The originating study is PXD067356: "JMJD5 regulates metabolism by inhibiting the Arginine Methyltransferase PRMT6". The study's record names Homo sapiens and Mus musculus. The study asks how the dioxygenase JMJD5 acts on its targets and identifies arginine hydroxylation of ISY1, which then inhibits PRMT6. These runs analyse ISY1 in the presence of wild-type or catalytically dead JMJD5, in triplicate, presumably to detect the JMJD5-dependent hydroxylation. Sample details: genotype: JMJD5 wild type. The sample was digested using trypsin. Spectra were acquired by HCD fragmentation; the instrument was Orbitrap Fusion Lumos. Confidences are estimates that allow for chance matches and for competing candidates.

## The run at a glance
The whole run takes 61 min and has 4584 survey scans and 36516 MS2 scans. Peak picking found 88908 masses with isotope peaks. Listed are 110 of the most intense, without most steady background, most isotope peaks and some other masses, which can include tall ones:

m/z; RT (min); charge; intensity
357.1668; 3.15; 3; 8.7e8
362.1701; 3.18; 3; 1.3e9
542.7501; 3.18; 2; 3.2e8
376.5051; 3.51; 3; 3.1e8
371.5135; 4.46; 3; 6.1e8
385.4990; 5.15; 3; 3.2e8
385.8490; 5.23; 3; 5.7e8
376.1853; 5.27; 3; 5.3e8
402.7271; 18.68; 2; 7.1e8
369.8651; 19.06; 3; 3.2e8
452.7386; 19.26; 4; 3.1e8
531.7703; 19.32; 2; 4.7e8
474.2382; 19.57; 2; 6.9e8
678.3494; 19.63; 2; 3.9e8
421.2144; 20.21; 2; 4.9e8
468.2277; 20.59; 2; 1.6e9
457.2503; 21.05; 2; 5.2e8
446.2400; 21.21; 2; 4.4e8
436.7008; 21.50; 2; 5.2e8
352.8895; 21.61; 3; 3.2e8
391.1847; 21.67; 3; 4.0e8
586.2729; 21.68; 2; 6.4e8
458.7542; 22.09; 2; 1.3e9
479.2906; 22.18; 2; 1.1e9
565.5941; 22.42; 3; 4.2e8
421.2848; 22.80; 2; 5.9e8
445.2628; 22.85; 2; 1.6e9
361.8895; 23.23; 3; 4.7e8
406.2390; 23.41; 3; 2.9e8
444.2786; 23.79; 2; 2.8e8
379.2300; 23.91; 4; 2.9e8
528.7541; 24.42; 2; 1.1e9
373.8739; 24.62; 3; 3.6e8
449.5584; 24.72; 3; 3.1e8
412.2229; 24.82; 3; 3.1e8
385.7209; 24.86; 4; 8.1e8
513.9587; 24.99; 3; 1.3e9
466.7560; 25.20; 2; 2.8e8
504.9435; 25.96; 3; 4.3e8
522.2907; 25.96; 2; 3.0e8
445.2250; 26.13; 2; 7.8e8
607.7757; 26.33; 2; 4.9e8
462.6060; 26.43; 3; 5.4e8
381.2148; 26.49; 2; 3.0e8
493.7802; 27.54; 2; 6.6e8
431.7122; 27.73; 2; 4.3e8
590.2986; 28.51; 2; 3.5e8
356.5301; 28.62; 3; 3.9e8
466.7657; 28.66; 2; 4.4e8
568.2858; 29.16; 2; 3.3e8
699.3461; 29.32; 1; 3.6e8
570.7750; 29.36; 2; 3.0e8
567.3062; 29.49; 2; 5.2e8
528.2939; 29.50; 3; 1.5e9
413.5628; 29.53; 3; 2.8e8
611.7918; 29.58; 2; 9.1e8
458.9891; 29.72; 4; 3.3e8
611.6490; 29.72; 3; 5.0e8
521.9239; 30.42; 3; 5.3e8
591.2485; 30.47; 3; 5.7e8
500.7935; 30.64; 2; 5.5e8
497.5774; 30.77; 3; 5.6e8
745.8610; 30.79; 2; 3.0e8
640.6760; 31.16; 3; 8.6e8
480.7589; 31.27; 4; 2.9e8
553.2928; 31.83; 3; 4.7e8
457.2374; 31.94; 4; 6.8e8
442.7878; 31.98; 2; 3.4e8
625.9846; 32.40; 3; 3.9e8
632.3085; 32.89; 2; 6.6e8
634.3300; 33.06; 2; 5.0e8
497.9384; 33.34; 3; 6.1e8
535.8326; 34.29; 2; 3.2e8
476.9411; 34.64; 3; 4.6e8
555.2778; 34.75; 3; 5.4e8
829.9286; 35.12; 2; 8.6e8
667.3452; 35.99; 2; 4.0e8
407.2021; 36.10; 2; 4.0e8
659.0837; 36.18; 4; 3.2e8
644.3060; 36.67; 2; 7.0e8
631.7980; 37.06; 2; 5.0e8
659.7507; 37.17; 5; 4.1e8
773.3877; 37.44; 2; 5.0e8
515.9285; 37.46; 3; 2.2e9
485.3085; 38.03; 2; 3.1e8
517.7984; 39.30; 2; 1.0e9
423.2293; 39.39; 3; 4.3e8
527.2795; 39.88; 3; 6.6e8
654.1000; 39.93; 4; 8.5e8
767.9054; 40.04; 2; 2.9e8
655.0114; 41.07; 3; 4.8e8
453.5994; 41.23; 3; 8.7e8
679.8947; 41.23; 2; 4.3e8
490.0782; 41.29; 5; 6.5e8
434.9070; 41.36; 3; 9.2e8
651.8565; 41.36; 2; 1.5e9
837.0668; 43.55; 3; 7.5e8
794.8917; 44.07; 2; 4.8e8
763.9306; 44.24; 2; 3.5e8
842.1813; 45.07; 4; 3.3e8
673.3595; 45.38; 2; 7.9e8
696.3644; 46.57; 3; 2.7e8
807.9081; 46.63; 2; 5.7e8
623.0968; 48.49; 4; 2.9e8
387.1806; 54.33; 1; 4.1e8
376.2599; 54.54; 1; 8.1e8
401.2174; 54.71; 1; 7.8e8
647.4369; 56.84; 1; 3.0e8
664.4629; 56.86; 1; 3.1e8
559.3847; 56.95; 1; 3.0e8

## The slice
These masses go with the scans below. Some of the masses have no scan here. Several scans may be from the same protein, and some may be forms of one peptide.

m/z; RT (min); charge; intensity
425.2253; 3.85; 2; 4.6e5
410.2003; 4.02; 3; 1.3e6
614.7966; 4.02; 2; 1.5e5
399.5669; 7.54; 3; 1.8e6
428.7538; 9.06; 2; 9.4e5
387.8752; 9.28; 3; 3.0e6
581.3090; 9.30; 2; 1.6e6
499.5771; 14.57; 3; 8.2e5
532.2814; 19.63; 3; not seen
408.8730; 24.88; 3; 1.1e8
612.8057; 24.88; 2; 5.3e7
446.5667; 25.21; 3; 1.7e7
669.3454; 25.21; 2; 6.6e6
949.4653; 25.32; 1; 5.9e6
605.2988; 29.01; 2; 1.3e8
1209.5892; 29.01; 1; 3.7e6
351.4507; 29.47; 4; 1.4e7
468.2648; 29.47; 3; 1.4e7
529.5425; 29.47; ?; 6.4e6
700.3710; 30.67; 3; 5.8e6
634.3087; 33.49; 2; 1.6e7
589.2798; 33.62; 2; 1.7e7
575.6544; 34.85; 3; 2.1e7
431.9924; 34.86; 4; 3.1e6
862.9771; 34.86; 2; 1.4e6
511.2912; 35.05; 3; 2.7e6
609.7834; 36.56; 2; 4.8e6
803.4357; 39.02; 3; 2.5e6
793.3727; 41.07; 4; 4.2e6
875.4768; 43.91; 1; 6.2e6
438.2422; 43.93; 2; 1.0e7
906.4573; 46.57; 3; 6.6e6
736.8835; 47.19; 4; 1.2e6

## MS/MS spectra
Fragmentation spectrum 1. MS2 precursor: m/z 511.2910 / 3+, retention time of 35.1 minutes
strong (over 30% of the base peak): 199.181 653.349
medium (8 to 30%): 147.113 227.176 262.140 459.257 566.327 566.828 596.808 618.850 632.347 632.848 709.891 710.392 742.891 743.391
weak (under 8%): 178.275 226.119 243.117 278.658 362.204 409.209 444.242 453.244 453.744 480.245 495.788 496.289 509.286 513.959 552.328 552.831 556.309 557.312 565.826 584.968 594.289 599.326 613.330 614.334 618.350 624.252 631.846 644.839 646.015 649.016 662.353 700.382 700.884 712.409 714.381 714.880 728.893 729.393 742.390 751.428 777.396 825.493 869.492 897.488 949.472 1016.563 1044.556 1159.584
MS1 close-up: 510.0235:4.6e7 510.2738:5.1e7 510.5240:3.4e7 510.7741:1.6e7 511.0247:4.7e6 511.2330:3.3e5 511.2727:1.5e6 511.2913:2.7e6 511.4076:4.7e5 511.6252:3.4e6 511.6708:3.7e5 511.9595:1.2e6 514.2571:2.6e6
Marked peaks: y1 (147.113); y2 (262.140); y3 (409.209); y4 (480.245); y5 (594.289); y9 (949.472); y11++ (596.808); y12++ (653.349); y13++ (709.891); b2 (227.176); b8 (825.493); y12-NH3++ (644.839); y13-H2O++ (700.884); a2 (199.181); y13++ isotope (710.392)
Top candidate: LLLSRGANINAFDK
Reliability: 0.99
Likely co-fragmented peptide: NRSLYRNILMYGPPGTGK [z=4] - y4 (362.204); y5 (459.257); y6 (556.309); y7 (613.330)

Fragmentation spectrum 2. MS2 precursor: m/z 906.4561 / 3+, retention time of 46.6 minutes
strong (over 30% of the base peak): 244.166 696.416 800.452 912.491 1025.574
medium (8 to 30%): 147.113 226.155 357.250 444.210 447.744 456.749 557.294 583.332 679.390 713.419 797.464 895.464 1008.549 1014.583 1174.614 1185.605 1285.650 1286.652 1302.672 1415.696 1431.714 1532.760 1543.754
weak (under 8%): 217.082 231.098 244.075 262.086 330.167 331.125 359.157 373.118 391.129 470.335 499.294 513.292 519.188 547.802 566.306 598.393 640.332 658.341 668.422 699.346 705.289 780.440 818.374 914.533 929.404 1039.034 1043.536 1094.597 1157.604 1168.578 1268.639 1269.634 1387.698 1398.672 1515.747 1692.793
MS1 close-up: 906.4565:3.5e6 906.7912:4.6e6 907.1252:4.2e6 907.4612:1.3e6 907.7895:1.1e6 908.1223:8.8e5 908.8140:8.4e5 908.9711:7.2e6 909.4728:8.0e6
Marked peaks: y1 (147.113); y2 (244.166); y3 (357.250); y4 (470.335); y5 (598.393); y6 (713.419); y7 (800.452); y9 (1014.583); y10 (1174.614); y11 (1302.672); y12 (1431.714); y13 (1532.760); y14 (1692.793); b5 (583.332); b6 (696.416); b7 (797.464); b8 (912.491); b8++ (456.749); b9 (1025.574); b9++ (513.292); b10 (1185.605); b11 (1286.652); b12 (1415.696); b13 (1543.754); y2-H2O (226.155); y11-NH3 (1285.650); y13-NH3 (1515.747); b5-NH3 (566.306); b6-NH3 (679.390); b7-NH3 (780.440); b8-NH3 (895.464); b8-H2O++ (447.744); b9-NH3 (1008.549); b10-NH3 (1168.578); b11-H2O (1268.639); b11-NH3 (1269.634); b12-NH3 (1398.672); b12-H2O++ (699.346); a6 (668.422); a10 (1157.604); a12 (1387.698); int TD (217.082); int TE (231.098); int C(cam)T-H2O (244.075); int C(cam)T (262.086); int ITD (330.167); int SDQ (331.125); int TEQ (359.157); int C(cam)TE-H2O (373.118); int C(cam)TE (391.129); int LSDQ (444.210); int C(cam)TEQ (519.188)
Top candidate: QARNLITDIC(cam)TEQC(cam)TLSDQLLPK
Reliability: 0.99

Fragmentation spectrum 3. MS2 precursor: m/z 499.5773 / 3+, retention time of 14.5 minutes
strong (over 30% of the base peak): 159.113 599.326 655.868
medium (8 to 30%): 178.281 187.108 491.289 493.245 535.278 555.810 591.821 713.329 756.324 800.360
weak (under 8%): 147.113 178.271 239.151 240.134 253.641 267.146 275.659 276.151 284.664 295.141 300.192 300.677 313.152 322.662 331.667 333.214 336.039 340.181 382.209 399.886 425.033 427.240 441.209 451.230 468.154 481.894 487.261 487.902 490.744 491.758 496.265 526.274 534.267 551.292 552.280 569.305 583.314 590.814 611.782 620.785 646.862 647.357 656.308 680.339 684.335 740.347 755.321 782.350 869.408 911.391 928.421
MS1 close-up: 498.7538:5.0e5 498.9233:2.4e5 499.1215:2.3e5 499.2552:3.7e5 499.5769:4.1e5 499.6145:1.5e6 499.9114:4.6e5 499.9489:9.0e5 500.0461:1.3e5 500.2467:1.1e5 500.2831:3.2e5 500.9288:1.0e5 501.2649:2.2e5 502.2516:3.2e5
Marked peaks: y1 (147.113); y3 (333.214); y4 (493.245); y5 (656.308); y6 (713.329); y7 (800.360); y8 (928.421); y12++ (620.785); b6 (569.305); y7-H2O (782.350); y8-NH3 (911.391); y12-H2O++ (611.782); b2-H2O (239.151); b2-NH3 (240.134); b5-NH3 (451.230); b6-H2O (551.292); b6-NH3 (552.280); b6-H2O++ (276.151); b7-NH3 (680.339); b7-H2O++ (340.181); int PGGT (313.152); int PGGTQ (441.209); int SGYC(cam) (468.154)
Top candidate: QKPGGTQSGYC(cam)SVK
Reliability: 0.99

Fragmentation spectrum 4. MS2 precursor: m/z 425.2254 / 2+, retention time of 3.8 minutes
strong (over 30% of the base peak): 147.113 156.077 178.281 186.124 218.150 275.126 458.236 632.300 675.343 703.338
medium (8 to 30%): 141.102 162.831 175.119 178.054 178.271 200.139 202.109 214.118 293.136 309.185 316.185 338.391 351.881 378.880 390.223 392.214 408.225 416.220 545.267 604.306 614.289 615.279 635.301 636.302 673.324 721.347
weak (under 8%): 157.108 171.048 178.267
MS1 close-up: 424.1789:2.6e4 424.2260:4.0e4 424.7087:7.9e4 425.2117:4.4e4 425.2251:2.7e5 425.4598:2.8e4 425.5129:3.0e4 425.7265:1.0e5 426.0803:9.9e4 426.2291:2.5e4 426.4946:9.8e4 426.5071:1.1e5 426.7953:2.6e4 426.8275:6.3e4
Marked peaks: y1 (147.113); y2 (218.150); y4 (392.214); b4 (458.236); b5 (545.267); b6 (632.300); b7 (703.338); y2-H2O (200.139); b6-H2O (614.289); b6-NH3 (615.279); a6 (604.306); a7 (675.343); precursor-H2O++ (416.220)
Top candidate: RSVDSSAK
Reliability: 0.75
Next best: something unlisted (prob. 0.25)

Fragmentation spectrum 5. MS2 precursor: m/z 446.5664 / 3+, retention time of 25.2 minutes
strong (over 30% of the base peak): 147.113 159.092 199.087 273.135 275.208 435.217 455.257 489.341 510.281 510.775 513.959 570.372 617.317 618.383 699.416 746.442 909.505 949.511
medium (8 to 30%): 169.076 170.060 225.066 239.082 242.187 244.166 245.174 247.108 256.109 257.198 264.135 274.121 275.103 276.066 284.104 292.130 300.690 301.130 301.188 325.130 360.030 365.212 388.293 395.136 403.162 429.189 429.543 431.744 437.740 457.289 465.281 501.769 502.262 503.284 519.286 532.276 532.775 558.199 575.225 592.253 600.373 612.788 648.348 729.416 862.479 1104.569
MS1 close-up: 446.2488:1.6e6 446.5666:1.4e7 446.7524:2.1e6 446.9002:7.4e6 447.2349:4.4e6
Marked peaks: y1 (147.113); y2 (275.208); y3 (388.293); y4 (489.341); y4++ (245.174); y5 (618.383); y6 (746.442); y7 (909.505); y7++ (455.257); y8++ (519.286); b2 (301.130); b3 (429.189); b4 (592.253); y2-H2O (257.198); y5-H2O (600.373); y5-H2O++ (300.690); y6-NH3 (729.416); y6-NH3++ (365.212); y8-H2O++ (510.281); y8-NH3++ (510.775); b2-NH3 (284.104); b4-NH3 (575.225); a2 (273.135); int IK (242.187); int QY-CO (264.135); int QY (292.130); immonium W (159.092)
Top candidate: NWQYQETIKK
Reliability: 0.99

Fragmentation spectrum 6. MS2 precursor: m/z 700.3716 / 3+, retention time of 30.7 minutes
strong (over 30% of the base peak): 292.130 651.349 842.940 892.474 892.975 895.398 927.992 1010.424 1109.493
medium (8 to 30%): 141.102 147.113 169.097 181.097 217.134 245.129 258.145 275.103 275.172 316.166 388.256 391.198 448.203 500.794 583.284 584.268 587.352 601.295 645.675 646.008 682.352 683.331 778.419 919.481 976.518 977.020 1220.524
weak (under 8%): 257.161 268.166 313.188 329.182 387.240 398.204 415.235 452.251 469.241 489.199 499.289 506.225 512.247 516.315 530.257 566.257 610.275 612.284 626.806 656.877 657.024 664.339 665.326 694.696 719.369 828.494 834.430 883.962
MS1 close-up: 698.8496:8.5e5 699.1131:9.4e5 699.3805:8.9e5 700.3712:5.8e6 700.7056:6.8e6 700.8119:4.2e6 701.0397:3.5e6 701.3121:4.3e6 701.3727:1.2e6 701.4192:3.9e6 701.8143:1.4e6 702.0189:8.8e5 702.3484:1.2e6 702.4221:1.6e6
Marked peaks: y1 (147.113); y2 (275.172); y3 (388.256); y4 (516.315); y5 (587.352); y7 (828.494); y13++ (778.419); y14++ (842.940); y15++ (892.474); y16++ (927.992); y17++ (976.518); y17+++ (651.349); b2 (245.129); b3 (316.166); b4 (415.235); y2-H2O (257.161); y2-NH3 (258.145); y4-NH3 (499.289); y14-NH3++ (834.430); y15-NH3++ (883.962); y16-NH3++ (919.481); a2 (217.134); a4 (387.240); precursor-NH3+++ (694.696); int PAV (268.166); int QLA (313.188); y15++ isotope (892.975); y17++ isotope (977.020)
Top candidate: FPAVETRNNNQQLAQLQK
Reliability: 0.99

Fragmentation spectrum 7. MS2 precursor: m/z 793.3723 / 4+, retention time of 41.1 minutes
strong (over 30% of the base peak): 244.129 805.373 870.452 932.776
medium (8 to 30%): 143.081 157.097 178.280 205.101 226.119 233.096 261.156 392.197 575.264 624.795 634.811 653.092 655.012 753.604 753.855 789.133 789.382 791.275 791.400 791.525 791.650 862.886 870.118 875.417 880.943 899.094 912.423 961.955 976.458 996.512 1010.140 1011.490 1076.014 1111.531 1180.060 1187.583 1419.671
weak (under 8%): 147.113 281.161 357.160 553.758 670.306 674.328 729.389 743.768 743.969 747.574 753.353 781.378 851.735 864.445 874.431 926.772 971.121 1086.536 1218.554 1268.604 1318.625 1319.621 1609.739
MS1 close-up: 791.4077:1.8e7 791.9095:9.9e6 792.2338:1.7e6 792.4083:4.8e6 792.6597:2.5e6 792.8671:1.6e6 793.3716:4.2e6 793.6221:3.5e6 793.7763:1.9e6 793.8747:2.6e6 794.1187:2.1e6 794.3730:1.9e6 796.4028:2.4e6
Marked peaks: y1 (147.113); y2 (261.156); y3 (392.197); y5 (670.306); y10++ (634.811); y13 (1609.739); y13++ (805.373); y14++ (862.886); y16++ (961.955); y17++ (1011.490); y18++ (1076.014); y19++ (1111.531); y20++ (1180.060); y22+++ (851.735); y23+++ (875.417); y24+++ (899.094); y25+++ (932.776); y26+++ (976.458); y27+++ (1010.140); b2 (143.081); b3 (244.129); b12++ (575.264); b13++ (624.795); b14++ (674.328); b16++ (781.378); b3-H2O (226.119); b4-H2O (357.160); int TM-CO (205.101); int TM (233.096)
Top candidate: AATMTAAGHHAEVVVDPEDERAIEMFMNK
Reliability: 0.99

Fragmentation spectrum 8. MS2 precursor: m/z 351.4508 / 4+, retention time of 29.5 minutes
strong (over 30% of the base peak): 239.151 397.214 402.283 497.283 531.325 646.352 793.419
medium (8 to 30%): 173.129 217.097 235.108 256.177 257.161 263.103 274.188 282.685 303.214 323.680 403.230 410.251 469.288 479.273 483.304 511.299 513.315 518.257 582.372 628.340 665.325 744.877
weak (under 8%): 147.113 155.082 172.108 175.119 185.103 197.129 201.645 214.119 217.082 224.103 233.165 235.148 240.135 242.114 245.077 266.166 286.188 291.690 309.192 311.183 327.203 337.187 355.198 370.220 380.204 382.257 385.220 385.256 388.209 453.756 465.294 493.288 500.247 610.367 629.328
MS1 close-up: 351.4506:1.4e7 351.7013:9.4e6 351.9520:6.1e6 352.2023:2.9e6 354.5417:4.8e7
Marked peaks: y1 (147.113); y2 (303.214); y3 (402.283); y3++ (201.645); y4 (531.325); y4++ (266.166); y5 (646.352); y5++ (323.680); y6 (793.419); y6++ (397.214); y7++ (453.756); b2 (256.177); b4 (410.251); b5 (497.283); b6 (610.367); y2-NH3 (286.188); y3-NH3 (385.256); y4-H2O (513.315); y4-H2O++ (257.161); y5-H2O (628.340); y5-NH3 (629.328); y6-H2O++ (388.209); b2-NH3 (239.151); b5-H2O (479.273); b7-H2O++ (370.220); a4 (382.257); a5 (469.288); a6 (582.372); int PG (155.082); int DE-CO (217.082); int PGS-H2O (224.103); int FD-CO (235.108); int PGS (242.114); int DE (245.077); int FD (263.103); int RPG (311.183); int PGSL (355.198); int EVR (385.220); int DEVR (500.247)
Top candidate: VRPGSLFDEVRK
Reliability: 0.99

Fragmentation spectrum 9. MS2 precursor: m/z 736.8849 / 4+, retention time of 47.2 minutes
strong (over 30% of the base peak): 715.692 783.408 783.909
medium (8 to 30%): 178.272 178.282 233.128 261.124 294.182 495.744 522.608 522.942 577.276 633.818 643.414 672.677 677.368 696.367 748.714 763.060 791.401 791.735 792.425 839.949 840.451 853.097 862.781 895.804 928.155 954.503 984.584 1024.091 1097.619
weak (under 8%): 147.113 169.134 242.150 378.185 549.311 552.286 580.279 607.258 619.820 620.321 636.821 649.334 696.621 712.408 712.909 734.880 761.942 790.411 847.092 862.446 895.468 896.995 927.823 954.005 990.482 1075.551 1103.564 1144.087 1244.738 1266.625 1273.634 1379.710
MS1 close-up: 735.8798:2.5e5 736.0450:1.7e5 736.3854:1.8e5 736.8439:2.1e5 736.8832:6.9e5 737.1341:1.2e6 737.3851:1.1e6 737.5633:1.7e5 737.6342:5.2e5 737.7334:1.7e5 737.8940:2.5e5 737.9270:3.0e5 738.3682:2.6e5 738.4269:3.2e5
Marked peaks: y1 (147.113); y2 (294.182); y11++ (677.368); y12++ (734.880); y13++ (783.408); y13+++ (522.608); y14++ (839.949); y16++ (954.005); y21+++ (862.446); y22+++ (895.468); y23+++ (927.823); b2 (261.124); b9++ (577.276); b10 (1266.625); b10++ (633.818); b11 (1379.710); a2 (233.128); int YQIF (552.286); y13+++ isotope (522.942); y13++ isotope (783.909); y14++ isotope (840.451); y21+++ isotope (862.781); y16++ isotope (954.503)
Top candidate: YPVWLHNQDLLPDANSQRVYQIFK
Reliability: 0.90

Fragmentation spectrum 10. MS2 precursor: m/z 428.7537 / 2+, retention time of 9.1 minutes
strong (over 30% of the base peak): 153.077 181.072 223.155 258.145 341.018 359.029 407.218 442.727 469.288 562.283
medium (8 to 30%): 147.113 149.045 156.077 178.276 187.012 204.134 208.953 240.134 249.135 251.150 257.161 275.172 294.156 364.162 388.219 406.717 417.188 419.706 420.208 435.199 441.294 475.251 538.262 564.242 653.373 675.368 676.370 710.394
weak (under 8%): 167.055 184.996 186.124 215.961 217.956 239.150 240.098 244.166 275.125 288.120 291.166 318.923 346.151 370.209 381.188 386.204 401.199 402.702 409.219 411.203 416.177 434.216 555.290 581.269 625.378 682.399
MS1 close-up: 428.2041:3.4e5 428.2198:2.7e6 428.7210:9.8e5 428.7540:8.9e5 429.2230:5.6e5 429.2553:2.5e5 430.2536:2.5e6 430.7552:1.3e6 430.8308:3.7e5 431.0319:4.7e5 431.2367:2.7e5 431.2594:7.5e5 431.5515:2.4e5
Marked peaks: y1 (147.113); y2 (204.134); y3 (291.166); y4 (388.219); b5 (469.288); b7 (653.373); b8 (710.394); y2-H2O (186.124); y4-H2O (370.209); a5 (441.294); a7 (625.378); a8 (682.399)
Top candidate: ARGAIPSGK
Reliability: 0.90

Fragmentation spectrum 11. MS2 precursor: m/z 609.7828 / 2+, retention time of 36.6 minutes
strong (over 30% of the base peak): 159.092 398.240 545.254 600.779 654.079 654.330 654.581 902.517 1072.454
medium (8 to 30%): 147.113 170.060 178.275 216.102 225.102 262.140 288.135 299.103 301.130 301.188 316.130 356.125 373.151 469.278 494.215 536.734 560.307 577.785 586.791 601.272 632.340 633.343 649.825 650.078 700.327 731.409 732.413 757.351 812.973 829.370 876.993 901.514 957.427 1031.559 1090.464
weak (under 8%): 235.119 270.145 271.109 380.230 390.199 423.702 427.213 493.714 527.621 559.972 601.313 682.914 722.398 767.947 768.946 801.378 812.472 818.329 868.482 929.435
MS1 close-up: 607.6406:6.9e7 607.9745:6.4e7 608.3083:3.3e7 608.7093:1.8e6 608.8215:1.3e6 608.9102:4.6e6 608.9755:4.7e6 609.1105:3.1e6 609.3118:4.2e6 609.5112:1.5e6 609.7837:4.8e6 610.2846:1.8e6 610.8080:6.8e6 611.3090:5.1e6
Marked peaks: y1 (147.113); y3 (390.199); b6 (700.327); b7 (829.370); b9 (1072.454); b9++ (536.734); y5-NH3++ (316.130); y8-H2O (957.427); a7 (801.378); precursor-H2O++ (600.779); precursor-NH3++ (601.272)
Top candidate: DKQQAEENEK
Reliability: 0.70
Next best: something unlisted (prob. 0.30)
Likely co-fragmented peptide: WEGLVYAPPGK [z=2] - y3 (301.188); b3 (373.151); y4 (398.240); y5 (469.278); y6 (632.340); y7 (731.409); y9 (901.514)

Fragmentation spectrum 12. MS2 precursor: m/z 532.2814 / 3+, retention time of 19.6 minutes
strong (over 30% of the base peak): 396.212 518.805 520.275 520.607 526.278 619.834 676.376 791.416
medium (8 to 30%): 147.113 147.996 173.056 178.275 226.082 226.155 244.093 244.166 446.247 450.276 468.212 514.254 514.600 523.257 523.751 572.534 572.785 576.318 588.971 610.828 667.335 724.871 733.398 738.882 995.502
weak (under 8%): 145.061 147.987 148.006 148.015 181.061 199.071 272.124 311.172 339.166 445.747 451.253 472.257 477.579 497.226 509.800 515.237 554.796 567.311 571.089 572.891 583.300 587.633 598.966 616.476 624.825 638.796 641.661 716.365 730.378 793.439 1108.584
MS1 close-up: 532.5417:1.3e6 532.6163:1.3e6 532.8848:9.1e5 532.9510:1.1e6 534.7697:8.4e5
Marked peaks: y1 (147.113); y2 (244.166); y8++ (450.276); y9++ (518.805); y10++ (576.318); y11++ (619.834); y12++ (676.376); y12+++ (451.253); y13++ (733.398); b2 (244.093); b13++ (724.871); y2-H2O (226.155); y9-H2O++ (509.800); y10-H2O++ (567.311); y11-H2O++ (610.828); b2-H2O (226.082); b3-H2O (339.166); b12-H2O++ (667.335); precursor-H2O+++ (526.278); int GS (145.061)
Top candidate: ENLSDHLRNGSKPK
Reliability: 0.99

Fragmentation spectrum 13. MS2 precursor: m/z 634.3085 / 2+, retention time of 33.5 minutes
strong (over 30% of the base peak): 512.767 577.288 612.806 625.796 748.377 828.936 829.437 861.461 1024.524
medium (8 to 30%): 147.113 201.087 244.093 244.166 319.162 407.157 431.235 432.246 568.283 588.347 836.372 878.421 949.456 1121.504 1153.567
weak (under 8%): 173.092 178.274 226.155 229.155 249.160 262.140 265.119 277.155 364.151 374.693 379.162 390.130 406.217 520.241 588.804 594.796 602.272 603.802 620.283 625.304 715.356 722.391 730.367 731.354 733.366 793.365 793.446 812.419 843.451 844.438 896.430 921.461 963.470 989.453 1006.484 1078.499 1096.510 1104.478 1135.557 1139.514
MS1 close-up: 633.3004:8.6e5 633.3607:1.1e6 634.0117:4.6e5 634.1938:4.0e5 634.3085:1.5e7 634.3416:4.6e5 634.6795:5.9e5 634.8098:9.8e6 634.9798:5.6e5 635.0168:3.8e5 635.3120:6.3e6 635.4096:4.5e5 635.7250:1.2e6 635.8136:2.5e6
Marked peaks: y1 (147.113); y2 (262.140); y3 (319.162); y4 (432.246); y5 (588.347); y6 (748.377); y6++ (374.693); y7 (861.461); y7++ (431.235); y8 (1024.524); y8++ (512.767); y9 (1153.567); y9++ (577.288); b2 (244.093); b3 (407.157); b4 (520.241); b6 (836.372); b7 (949.456); b8 (1006.484); b9 (1121.504); y6-H2O (730.367); y6-NH3 (731.354); y7-H2O (843.451); y7-NH3 (844.438); y9-H2O (1135.557); y9-H2O++ (568.283); b8-NH3 (989.453); b9-NH3 (1104.478); a3 (379.162); a7 (921.461); precursor-H2O++ (625.304); precursor-NH3++ (625.796); int YL-CO (249.160); int YL (277.155)
Top candidate: (carb)-AEYLC(cam)RIGDK
Reliability: 0.90

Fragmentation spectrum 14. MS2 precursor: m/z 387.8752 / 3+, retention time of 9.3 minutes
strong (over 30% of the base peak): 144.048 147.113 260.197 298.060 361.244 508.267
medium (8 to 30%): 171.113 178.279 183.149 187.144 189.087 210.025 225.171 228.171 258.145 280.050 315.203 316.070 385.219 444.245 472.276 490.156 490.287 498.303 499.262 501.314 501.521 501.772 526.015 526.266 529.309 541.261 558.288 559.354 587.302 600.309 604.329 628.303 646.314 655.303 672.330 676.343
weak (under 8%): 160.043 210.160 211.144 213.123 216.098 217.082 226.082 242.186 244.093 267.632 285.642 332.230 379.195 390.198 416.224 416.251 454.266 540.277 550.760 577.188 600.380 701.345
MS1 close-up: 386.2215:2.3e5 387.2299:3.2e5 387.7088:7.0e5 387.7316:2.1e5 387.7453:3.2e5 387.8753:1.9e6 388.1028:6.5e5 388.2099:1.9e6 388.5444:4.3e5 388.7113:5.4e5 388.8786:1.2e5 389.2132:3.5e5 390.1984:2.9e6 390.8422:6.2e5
Marked peaks: y1 (147.113); y2 (260.197); y3 (361.244); y4 (490.287); y5 (604.329); b2 (228.171); b3 (315.203); b4 (444.245); b5 (558.288); b6 (672.330); y2-H2O (242.186); y4-H2O (472.276); y5-NH3 (587.302); y6-NH3 (701.345); b2-H2O (210.160); b2-NH3 (211.144); b5-H2O (540.277); b5-NH3 (541.261); b6-NH3 (655.303); a4 (416.251)
Top candidate: KVSENNETIK
Reliability: 0.99

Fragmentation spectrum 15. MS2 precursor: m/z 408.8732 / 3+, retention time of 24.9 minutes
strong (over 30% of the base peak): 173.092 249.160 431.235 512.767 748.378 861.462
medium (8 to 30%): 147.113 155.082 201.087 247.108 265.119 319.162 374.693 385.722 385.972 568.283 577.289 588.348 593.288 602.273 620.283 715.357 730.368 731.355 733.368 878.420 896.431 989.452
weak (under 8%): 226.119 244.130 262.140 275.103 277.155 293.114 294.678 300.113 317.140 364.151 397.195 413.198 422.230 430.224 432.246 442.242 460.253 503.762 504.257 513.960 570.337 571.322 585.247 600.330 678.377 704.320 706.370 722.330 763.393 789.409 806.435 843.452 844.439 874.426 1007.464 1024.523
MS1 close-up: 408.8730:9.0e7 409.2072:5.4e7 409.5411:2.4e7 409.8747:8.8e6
Relative to scan 13, this peptide measures about 43.00 Da lighter. The peaks in common include that scan's y5, y6, y6++, y7, y7++, y8, y8++ and y9++. Shifted by that mass: scan 13's b2 to 201.087, b3 to 364.151.
Marked peaks: y1 (147.113); y2 (262.140); y3 (319.162); y4 (432.246); y5 (588.348); y5++ (294.678); y6 (748.378); y6++ (374.693); y7 (861.462); y7++ (431.235); y8 (1024.523); y8++ (512.767); y9++ (577.289); b2 (201.087); b3 (364.151); y2-H2O (244.130); y5-H2O (570.337); y5-NH3 (571.322); y6-H2O (730.368); y6-NH3 (731.355); y7-H2O (843.452); y7-NH3 (844.439); y7-H2O++ (422.230); y8-H2O++ (503.762); y8-NH3++ (504.257); y9-H2O++ (568.283); a2 (173.092); int YL-CO (249.160); int EY-CO (265.119); int EY-H2O (275.103); int YL (277.155); int EY (293.114); int C(cam)R (317.140); int LC(cam)R (430.224); int RIGD (442.242); int YLC(cam)R (593.288)
Top candidate: AEYLC(cam)RIGDK
Reliability: 0.99

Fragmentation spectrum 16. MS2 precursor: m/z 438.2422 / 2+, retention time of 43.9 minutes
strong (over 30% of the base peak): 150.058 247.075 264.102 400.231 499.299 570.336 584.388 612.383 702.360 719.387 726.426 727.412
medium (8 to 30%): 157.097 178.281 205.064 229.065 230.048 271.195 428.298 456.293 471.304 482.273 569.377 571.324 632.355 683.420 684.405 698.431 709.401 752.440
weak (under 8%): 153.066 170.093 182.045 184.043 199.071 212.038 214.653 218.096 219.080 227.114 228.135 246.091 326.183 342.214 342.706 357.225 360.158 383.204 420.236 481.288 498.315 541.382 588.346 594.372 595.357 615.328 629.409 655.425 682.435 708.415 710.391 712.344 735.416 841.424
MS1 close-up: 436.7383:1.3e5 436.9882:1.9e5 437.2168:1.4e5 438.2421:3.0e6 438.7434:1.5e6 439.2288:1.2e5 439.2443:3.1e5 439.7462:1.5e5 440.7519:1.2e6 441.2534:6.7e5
Marked peaks: y1 (150.058); y2 (264.102); y5 (632.355); y6 (719.387); b1 (157.097); b3 (400.231); b4 (499.299); b5 (612.383); b6 (726.426); y2-H2O (246.091); y2-NH3 (247.075); y3-NH3 (360.158); y5-NH3 (615.328); y6-NH3 (702.360); b3-NH3 (383.204); b4-H2O (481.288); b4-NH3 (482.273); b5-H2O (594.372); b5-NH3 (595.357); b6-H2O (708.415); b6-NH3 (709.401); a4 (471.304); a5 (584.388); a6 (698.431); int IN (228.135); int SRVI (456.293)
Top candidate: (carb)-LSRVINM
Reliability: 0.90

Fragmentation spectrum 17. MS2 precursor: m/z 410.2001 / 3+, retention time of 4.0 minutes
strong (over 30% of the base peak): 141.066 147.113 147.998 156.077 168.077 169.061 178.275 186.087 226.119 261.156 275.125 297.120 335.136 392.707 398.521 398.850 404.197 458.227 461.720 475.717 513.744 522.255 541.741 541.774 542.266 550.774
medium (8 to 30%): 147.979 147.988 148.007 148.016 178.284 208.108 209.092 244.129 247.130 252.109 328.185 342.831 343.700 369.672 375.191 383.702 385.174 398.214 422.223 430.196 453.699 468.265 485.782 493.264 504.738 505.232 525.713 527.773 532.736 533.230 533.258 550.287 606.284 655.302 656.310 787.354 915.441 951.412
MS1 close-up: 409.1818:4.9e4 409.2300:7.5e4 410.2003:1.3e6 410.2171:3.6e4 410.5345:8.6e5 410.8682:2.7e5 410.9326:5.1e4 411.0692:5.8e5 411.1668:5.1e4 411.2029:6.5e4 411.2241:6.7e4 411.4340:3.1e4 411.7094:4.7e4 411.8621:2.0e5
Marked peaks: y1 (147.113); y2 (261.156); y3 (398.214); y5++ (328.185); y6++ (392.707); y7 (915.441); y7++ (458.227); y8++ (522.255); b2 (186.087); b9++ (541.741); y2-NH3 (244.129); y6-H2O++ (383.702); y8-NH3++ (513.744); b2-H2O (168.077); b2-NH3 (169.061); b3-NH3 (297.120); b8-NH3 (951.412); b8-H2O++ (475.717); b9-H2O++ (532.736); b9-NH3++ (533.230); precursor-H2O+++ (404.197); int HN (252.109)
Top candidate: QGQMERTHNK
Reliability: 0.99

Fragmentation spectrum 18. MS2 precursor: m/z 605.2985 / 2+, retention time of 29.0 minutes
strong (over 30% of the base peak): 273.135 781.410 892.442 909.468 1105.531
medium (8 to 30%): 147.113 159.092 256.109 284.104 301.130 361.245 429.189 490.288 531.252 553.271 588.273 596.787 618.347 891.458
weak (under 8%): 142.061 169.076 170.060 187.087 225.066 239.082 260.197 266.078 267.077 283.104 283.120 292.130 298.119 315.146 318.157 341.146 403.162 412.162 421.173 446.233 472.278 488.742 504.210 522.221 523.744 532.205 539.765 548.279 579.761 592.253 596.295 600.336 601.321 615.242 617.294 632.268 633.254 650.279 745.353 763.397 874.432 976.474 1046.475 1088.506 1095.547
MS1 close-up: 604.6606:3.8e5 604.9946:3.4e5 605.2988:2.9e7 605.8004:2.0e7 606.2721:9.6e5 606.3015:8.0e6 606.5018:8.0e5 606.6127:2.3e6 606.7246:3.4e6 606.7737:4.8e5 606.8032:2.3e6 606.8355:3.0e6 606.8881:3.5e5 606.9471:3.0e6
Against scan 5, the neutral mass is about 128.09 Da lighter. Shared peaks include scan 5's b2, b3, b4 and y1. Shifted by that mass: that scan's y3 to 260.197 (y2 here), y4 to 361.245 (y3 here), y5 to 490.288 (y4 here), y6 to 618.347 (y5 here), y7 to 781.410 (y6 here).
Marked peaks: y1 (147.113); y2 (260.197); y3 (361.245); y4 (490.288); y5 (618.347); y6 (781.410); y7 (909.468); y8 (1095.547); y8++ (548.279); b2 (301.130); b3 (429.189); b4 (592.253); y4-H2O (472.278); y5-H2O (600.336); y5-NH3 (601.321); y6-H2O (763.397); y7-H2O (891.458); y7-NH3 (892.442); y7-H2O++ (446.233); y8-NH3++ (539.765); b2-H2O (283.120); b2-NH3 (284.104); b3-NH3 (412.162); a2 (273.135); precursor-H2O++ (596.295); precursor-NH3++ (596.787); int QY (292.130); int WQ (315.146); int YQE-H2O (403.162); int YQE (421.173); int YQET (522.221); immonium W (159.092)
Top candidate: NWQYQETIK
Reliability: 0.99

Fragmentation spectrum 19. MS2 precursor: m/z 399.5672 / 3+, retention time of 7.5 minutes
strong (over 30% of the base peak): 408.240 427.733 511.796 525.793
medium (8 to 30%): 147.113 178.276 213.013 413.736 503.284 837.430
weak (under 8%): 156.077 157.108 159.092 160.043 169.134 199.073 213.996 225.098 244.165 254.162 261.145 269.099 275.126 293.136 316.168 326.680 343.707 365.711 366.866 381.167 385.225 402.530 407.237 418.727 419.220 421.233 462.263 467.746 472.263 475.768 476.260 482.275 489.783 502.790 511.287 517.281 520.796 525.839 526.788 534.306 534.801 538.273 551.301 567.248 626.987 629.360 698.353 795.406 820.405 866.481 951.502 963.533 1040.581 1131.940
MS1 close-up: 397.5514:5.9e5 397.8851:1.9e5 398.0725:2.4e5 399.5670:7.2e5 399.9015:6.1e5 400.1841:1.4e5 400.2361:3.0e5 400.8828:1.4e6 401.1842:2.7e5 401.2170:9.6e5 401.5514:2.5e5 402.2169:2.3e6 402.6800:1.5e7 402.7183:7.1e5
Marked peaks: y1 (147.113); y6 (629.360); y9++ (472.263); y10 (1040.581); y10++ (520.796); b2 (254.162); b8++ (427.733); b9 (951.502); b9++ (476.260); b10++ (525.793); y5-NH3 (511.287); y10-H2O++ (511.796); b5-NH3 (551.301); b6-NH3++ (326.680); b8-NH3 (837.430); b8-H2O++ (418.727); b8-NH3++ (419.220); b9-NH3++ (467.746); b10-NH3++ (517.281)
Top candidate: RPSARTQGPVK
Reliability: 0.99

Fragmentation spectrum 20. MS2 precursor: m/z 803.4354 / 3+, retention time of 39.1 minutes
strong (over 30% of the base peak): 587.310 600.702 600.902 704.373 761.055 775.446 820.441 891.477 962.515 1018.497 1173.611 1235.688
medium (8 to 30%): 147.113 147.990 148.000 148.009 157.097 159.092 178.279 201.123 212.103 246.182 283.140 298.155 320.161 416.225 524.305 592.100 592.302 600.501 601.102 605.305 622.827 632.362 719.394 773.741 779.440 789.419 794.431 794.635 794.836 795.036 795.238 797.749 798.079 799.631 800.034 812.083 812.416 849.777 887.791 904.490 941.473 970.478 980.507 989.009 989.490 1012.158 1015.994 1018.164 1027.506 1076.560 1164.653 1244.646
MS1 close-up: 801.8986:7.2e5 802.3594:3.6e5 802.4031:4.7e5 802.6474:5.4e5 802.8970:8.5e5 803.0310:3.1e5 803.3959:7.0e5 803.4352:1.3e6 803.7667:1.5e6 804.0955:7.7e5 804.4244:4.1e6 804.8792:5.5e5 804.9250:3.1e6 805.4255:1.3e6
Marked peaks: y1 (147.113); y2 (246.182); y6 (632.362); y7 (719.394); y8 (820.441); y9 (891.477); y10 (962.515); y11 (1076.560); y12 (1173.611); y12++ (587.310); y13 (1244.646); y13++ (622.827); b11 (1164.653); b12 (1235.688); b2-NH3 (298.155); int APN (283.140); immonium W (159.092)
Top candidate: WKPLQGVGNLAAPNAATSSAVEVK
Reliability: 0.90

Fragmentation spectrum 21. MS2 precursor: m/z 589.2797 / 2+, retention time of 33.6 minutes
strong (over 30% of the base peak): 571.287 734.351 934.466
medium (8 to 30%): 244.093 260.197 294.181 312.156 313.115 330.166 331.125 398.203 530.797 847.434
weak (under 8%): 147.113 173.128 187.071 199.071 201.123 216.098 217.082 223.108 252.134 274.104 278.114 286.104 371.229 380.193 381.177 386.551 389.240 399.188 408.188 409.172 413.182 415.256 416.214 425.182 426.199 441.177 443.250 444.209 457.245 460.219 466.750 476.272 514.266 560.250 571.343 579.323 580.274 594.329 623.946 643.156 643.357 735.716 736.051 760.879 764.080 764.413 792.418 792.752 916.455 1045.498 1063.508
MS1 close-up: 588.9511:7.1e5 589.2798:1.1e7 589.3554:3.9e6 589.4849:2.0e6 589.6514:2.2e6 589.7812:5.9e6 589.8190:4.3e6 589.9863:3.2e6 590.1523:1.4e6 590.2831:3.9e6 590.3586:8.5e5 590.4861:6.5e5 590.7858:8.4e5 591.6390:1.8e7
Marked peaks: y1 (147.113); y2 (294.181); y3 (457.245); y4 (514.266); y5 (571.287); y6 (734.351); y7 (847.434); y8 (934.466); y9 (1063.508); b3 (244.093); b4 (331.125); b5 (444.209); y8-H2O (916.455); y9-H2O (1045.498); b4-H2O (313.115); b5-H2O (426.199); a3 (216.098); a5 (416.214); precursor-H2O++ (580.274); int SI-CO (173.128); int GE (187.071); int ES-H2O (199.071); int SI (201.123); int ES (217.082); int GES (274.104); int YGG (278.114); int ESI-H2O (312.156); int ESI (330.166); int GGYF (425.182); int YGGY (441.177)
Top candidate: GGESIYGGYFK
Reliability: 0.99

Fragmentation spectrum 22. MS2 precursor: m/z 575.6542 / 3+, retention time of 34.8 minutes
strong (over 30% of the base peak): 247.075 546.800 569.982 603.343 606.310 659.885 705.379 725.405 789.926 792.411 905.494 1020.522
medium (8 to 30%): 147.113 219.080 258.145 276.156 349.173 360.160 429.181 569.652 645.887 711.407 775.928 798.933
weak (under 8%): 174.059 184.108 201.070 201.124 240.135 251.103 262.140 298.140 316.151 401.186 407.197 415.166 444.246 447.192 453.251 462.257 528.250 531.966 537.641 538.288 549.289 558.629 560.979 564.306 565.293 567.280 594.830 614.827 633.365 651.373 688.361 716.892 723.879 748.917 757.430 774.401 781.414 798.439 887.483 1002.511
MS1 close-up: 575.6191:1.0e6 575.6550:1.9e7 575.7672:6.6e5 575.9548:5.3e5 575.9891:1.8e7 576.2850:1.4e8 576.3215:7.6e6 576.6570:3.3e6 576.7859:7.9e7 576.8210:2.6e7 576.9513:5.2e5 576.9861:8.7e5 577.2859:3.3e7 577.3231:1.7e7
Marked peaks: y1 (147.113); y2 (276.156); y3 (407.197); y5 (633.365); y13++ (757.430); y14+++ (537.641); b10++ (546.800); b11++ (603.343); b12++ (659.885); b13++ (725.405); b14++ (789.926); y2-H2O (258.145); y13-NH3++ (748.917); b10-NH3++ (538.288); b11-NH3++ (594.830); b12-NH3++ (651.373); b13-NH3++ (716.892); b14-NH3++ (781.414); a2 (184.108); precursor-H2O+++ (569.652); precursor-NH3+++ (569.982)
Top candidate: NPPARRTLADIIMEK
Reliability: 0.90
Likely co-fragmented peptide: MDLSVGSLSDK [z=2] - b2 (247.075); y2 (262.140); y3 (349.173); b3 (360.160); b4 (447.192); y4 (462.257); y5 (549.289); y6 (606.310); y7 (705.379); y8 (792.411); y9 (905.494); y10 (1020.522)

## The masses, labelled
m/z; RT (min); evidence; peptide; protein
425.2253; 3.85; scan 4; RSVDSSAK (uncertain); NKTR, if the peptide is right
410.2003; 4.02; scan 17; QGQMERTHNK; NKTR
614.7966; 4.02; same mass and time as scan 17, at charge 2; QGQMERTHNK; NKTR
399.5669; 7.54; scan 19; RPSARTQGPVK; SEC16A
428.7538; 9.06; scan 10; ARGAIPSGK; TRERF1
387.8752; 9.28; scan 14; KVSENNETIK; NKTR
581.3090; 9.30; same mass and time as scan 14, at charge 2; KVSENNETIK; NKTR
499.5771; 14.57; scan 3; QKPGGTQSGYC(cam)SVK; TRERF1
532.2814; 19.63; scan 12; ENLSDHLRNGSKPK; NKTR
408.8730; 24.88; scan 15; AEYLC(cam)RIGDK; PSMD6
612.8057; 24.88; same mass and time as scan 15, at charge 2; AEYLC(cam)RIGDK; PSMD6
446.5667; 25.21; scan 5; NWQYQETIKK; PSMD6
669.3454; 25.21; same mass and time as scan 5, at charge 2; NWQYQETIKK; PSMD6
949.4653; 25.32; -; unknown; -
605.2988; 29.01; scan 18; NWQYQETIK; PSMD6
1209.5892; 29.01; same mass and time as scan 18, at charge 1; NWQYQETIK; PSMD6
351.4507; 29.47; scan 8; VRPGSLFDEVRK; NKTR
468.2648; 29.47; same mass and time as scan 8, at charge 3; VRPGSLFDEVRK; NKTR
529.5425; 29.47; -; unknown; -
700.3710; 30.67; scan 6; FPAVETRNNNQQLAQLQK; NCKAP1
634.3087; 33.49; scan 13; (carb)-AEYLC(cam)RIGDK; PSMD6
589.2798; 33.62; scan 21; GGESIYGGYFK; NKTR
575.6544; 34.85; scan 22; NPPARRTLADIIMEK; BYSL
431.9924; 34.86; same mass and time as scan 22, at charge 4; NPPARRTLADIIMEK; BYSL
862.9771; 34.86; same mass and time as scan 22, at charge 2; NPPARRTLADIIMEK; BYSL
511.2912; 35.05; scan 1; LLLSRGANINAFDK; ANKRD28
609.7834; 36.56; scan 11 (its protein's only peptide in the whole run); DKQQAEENEK (uncertain); RFTN1, if the peptide is right (rests on one peptide)
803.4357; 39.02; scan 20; WKPLQGVGNLAAPNAATSSAVEVK; NKTR
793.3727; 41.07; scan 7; AATMTAAGHHAEVVVDPEDERAIEMFMNK; BYSL
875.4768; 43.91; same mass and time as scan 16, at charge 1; (carb)-LSRVINM; PSMD6
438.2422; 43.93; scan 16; (carb)-LSRVINM; PSMD6
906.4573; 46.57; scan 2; QARNLITDIC(cam)TEQC(cam)TLSDQLLPK; NCKAP1
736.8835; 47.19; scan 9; YPVWLHNQDLLPDANSQRVYQIFK; LAS2

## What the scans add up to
- Scans 2 and 6: 2 peptides of Nck-associated protein 1 (NCKAP1, Q9Y2A7). These scans cover residues 64-81 and 609-631 of its 1128 residues.
- Scans 3 and 10: 2 peptides of Transcriptional-regulating factor 1 (TRERF1, Q96PN7). These scans cover residues 1046-1068 of its 1200 residues.
- Scans 5, 13, 15, 16 and 18: 4 peptides of 26S proteasome non-ATPase regulatory subunit 6 (PSMD6, Q15008). These scans cover residues 108-117, 363-372 and 383-389 of its 389 residues.
- Scans 7 and 22: 2 peptides of Bystin (BYSL, Q13895). These scans cover residues 111-154 of its 437 residues.
- Scans 8, 12, 14, 17, 20 and 21: 6 peptides of NK-tumor recognition protein (NKTR, P30414). These scans cover residues 85-95, 828-837, 863-876, 1043-1052, 1226-1249 and 1272-1283 of its 1462 residues. Scan 4 may belong here too.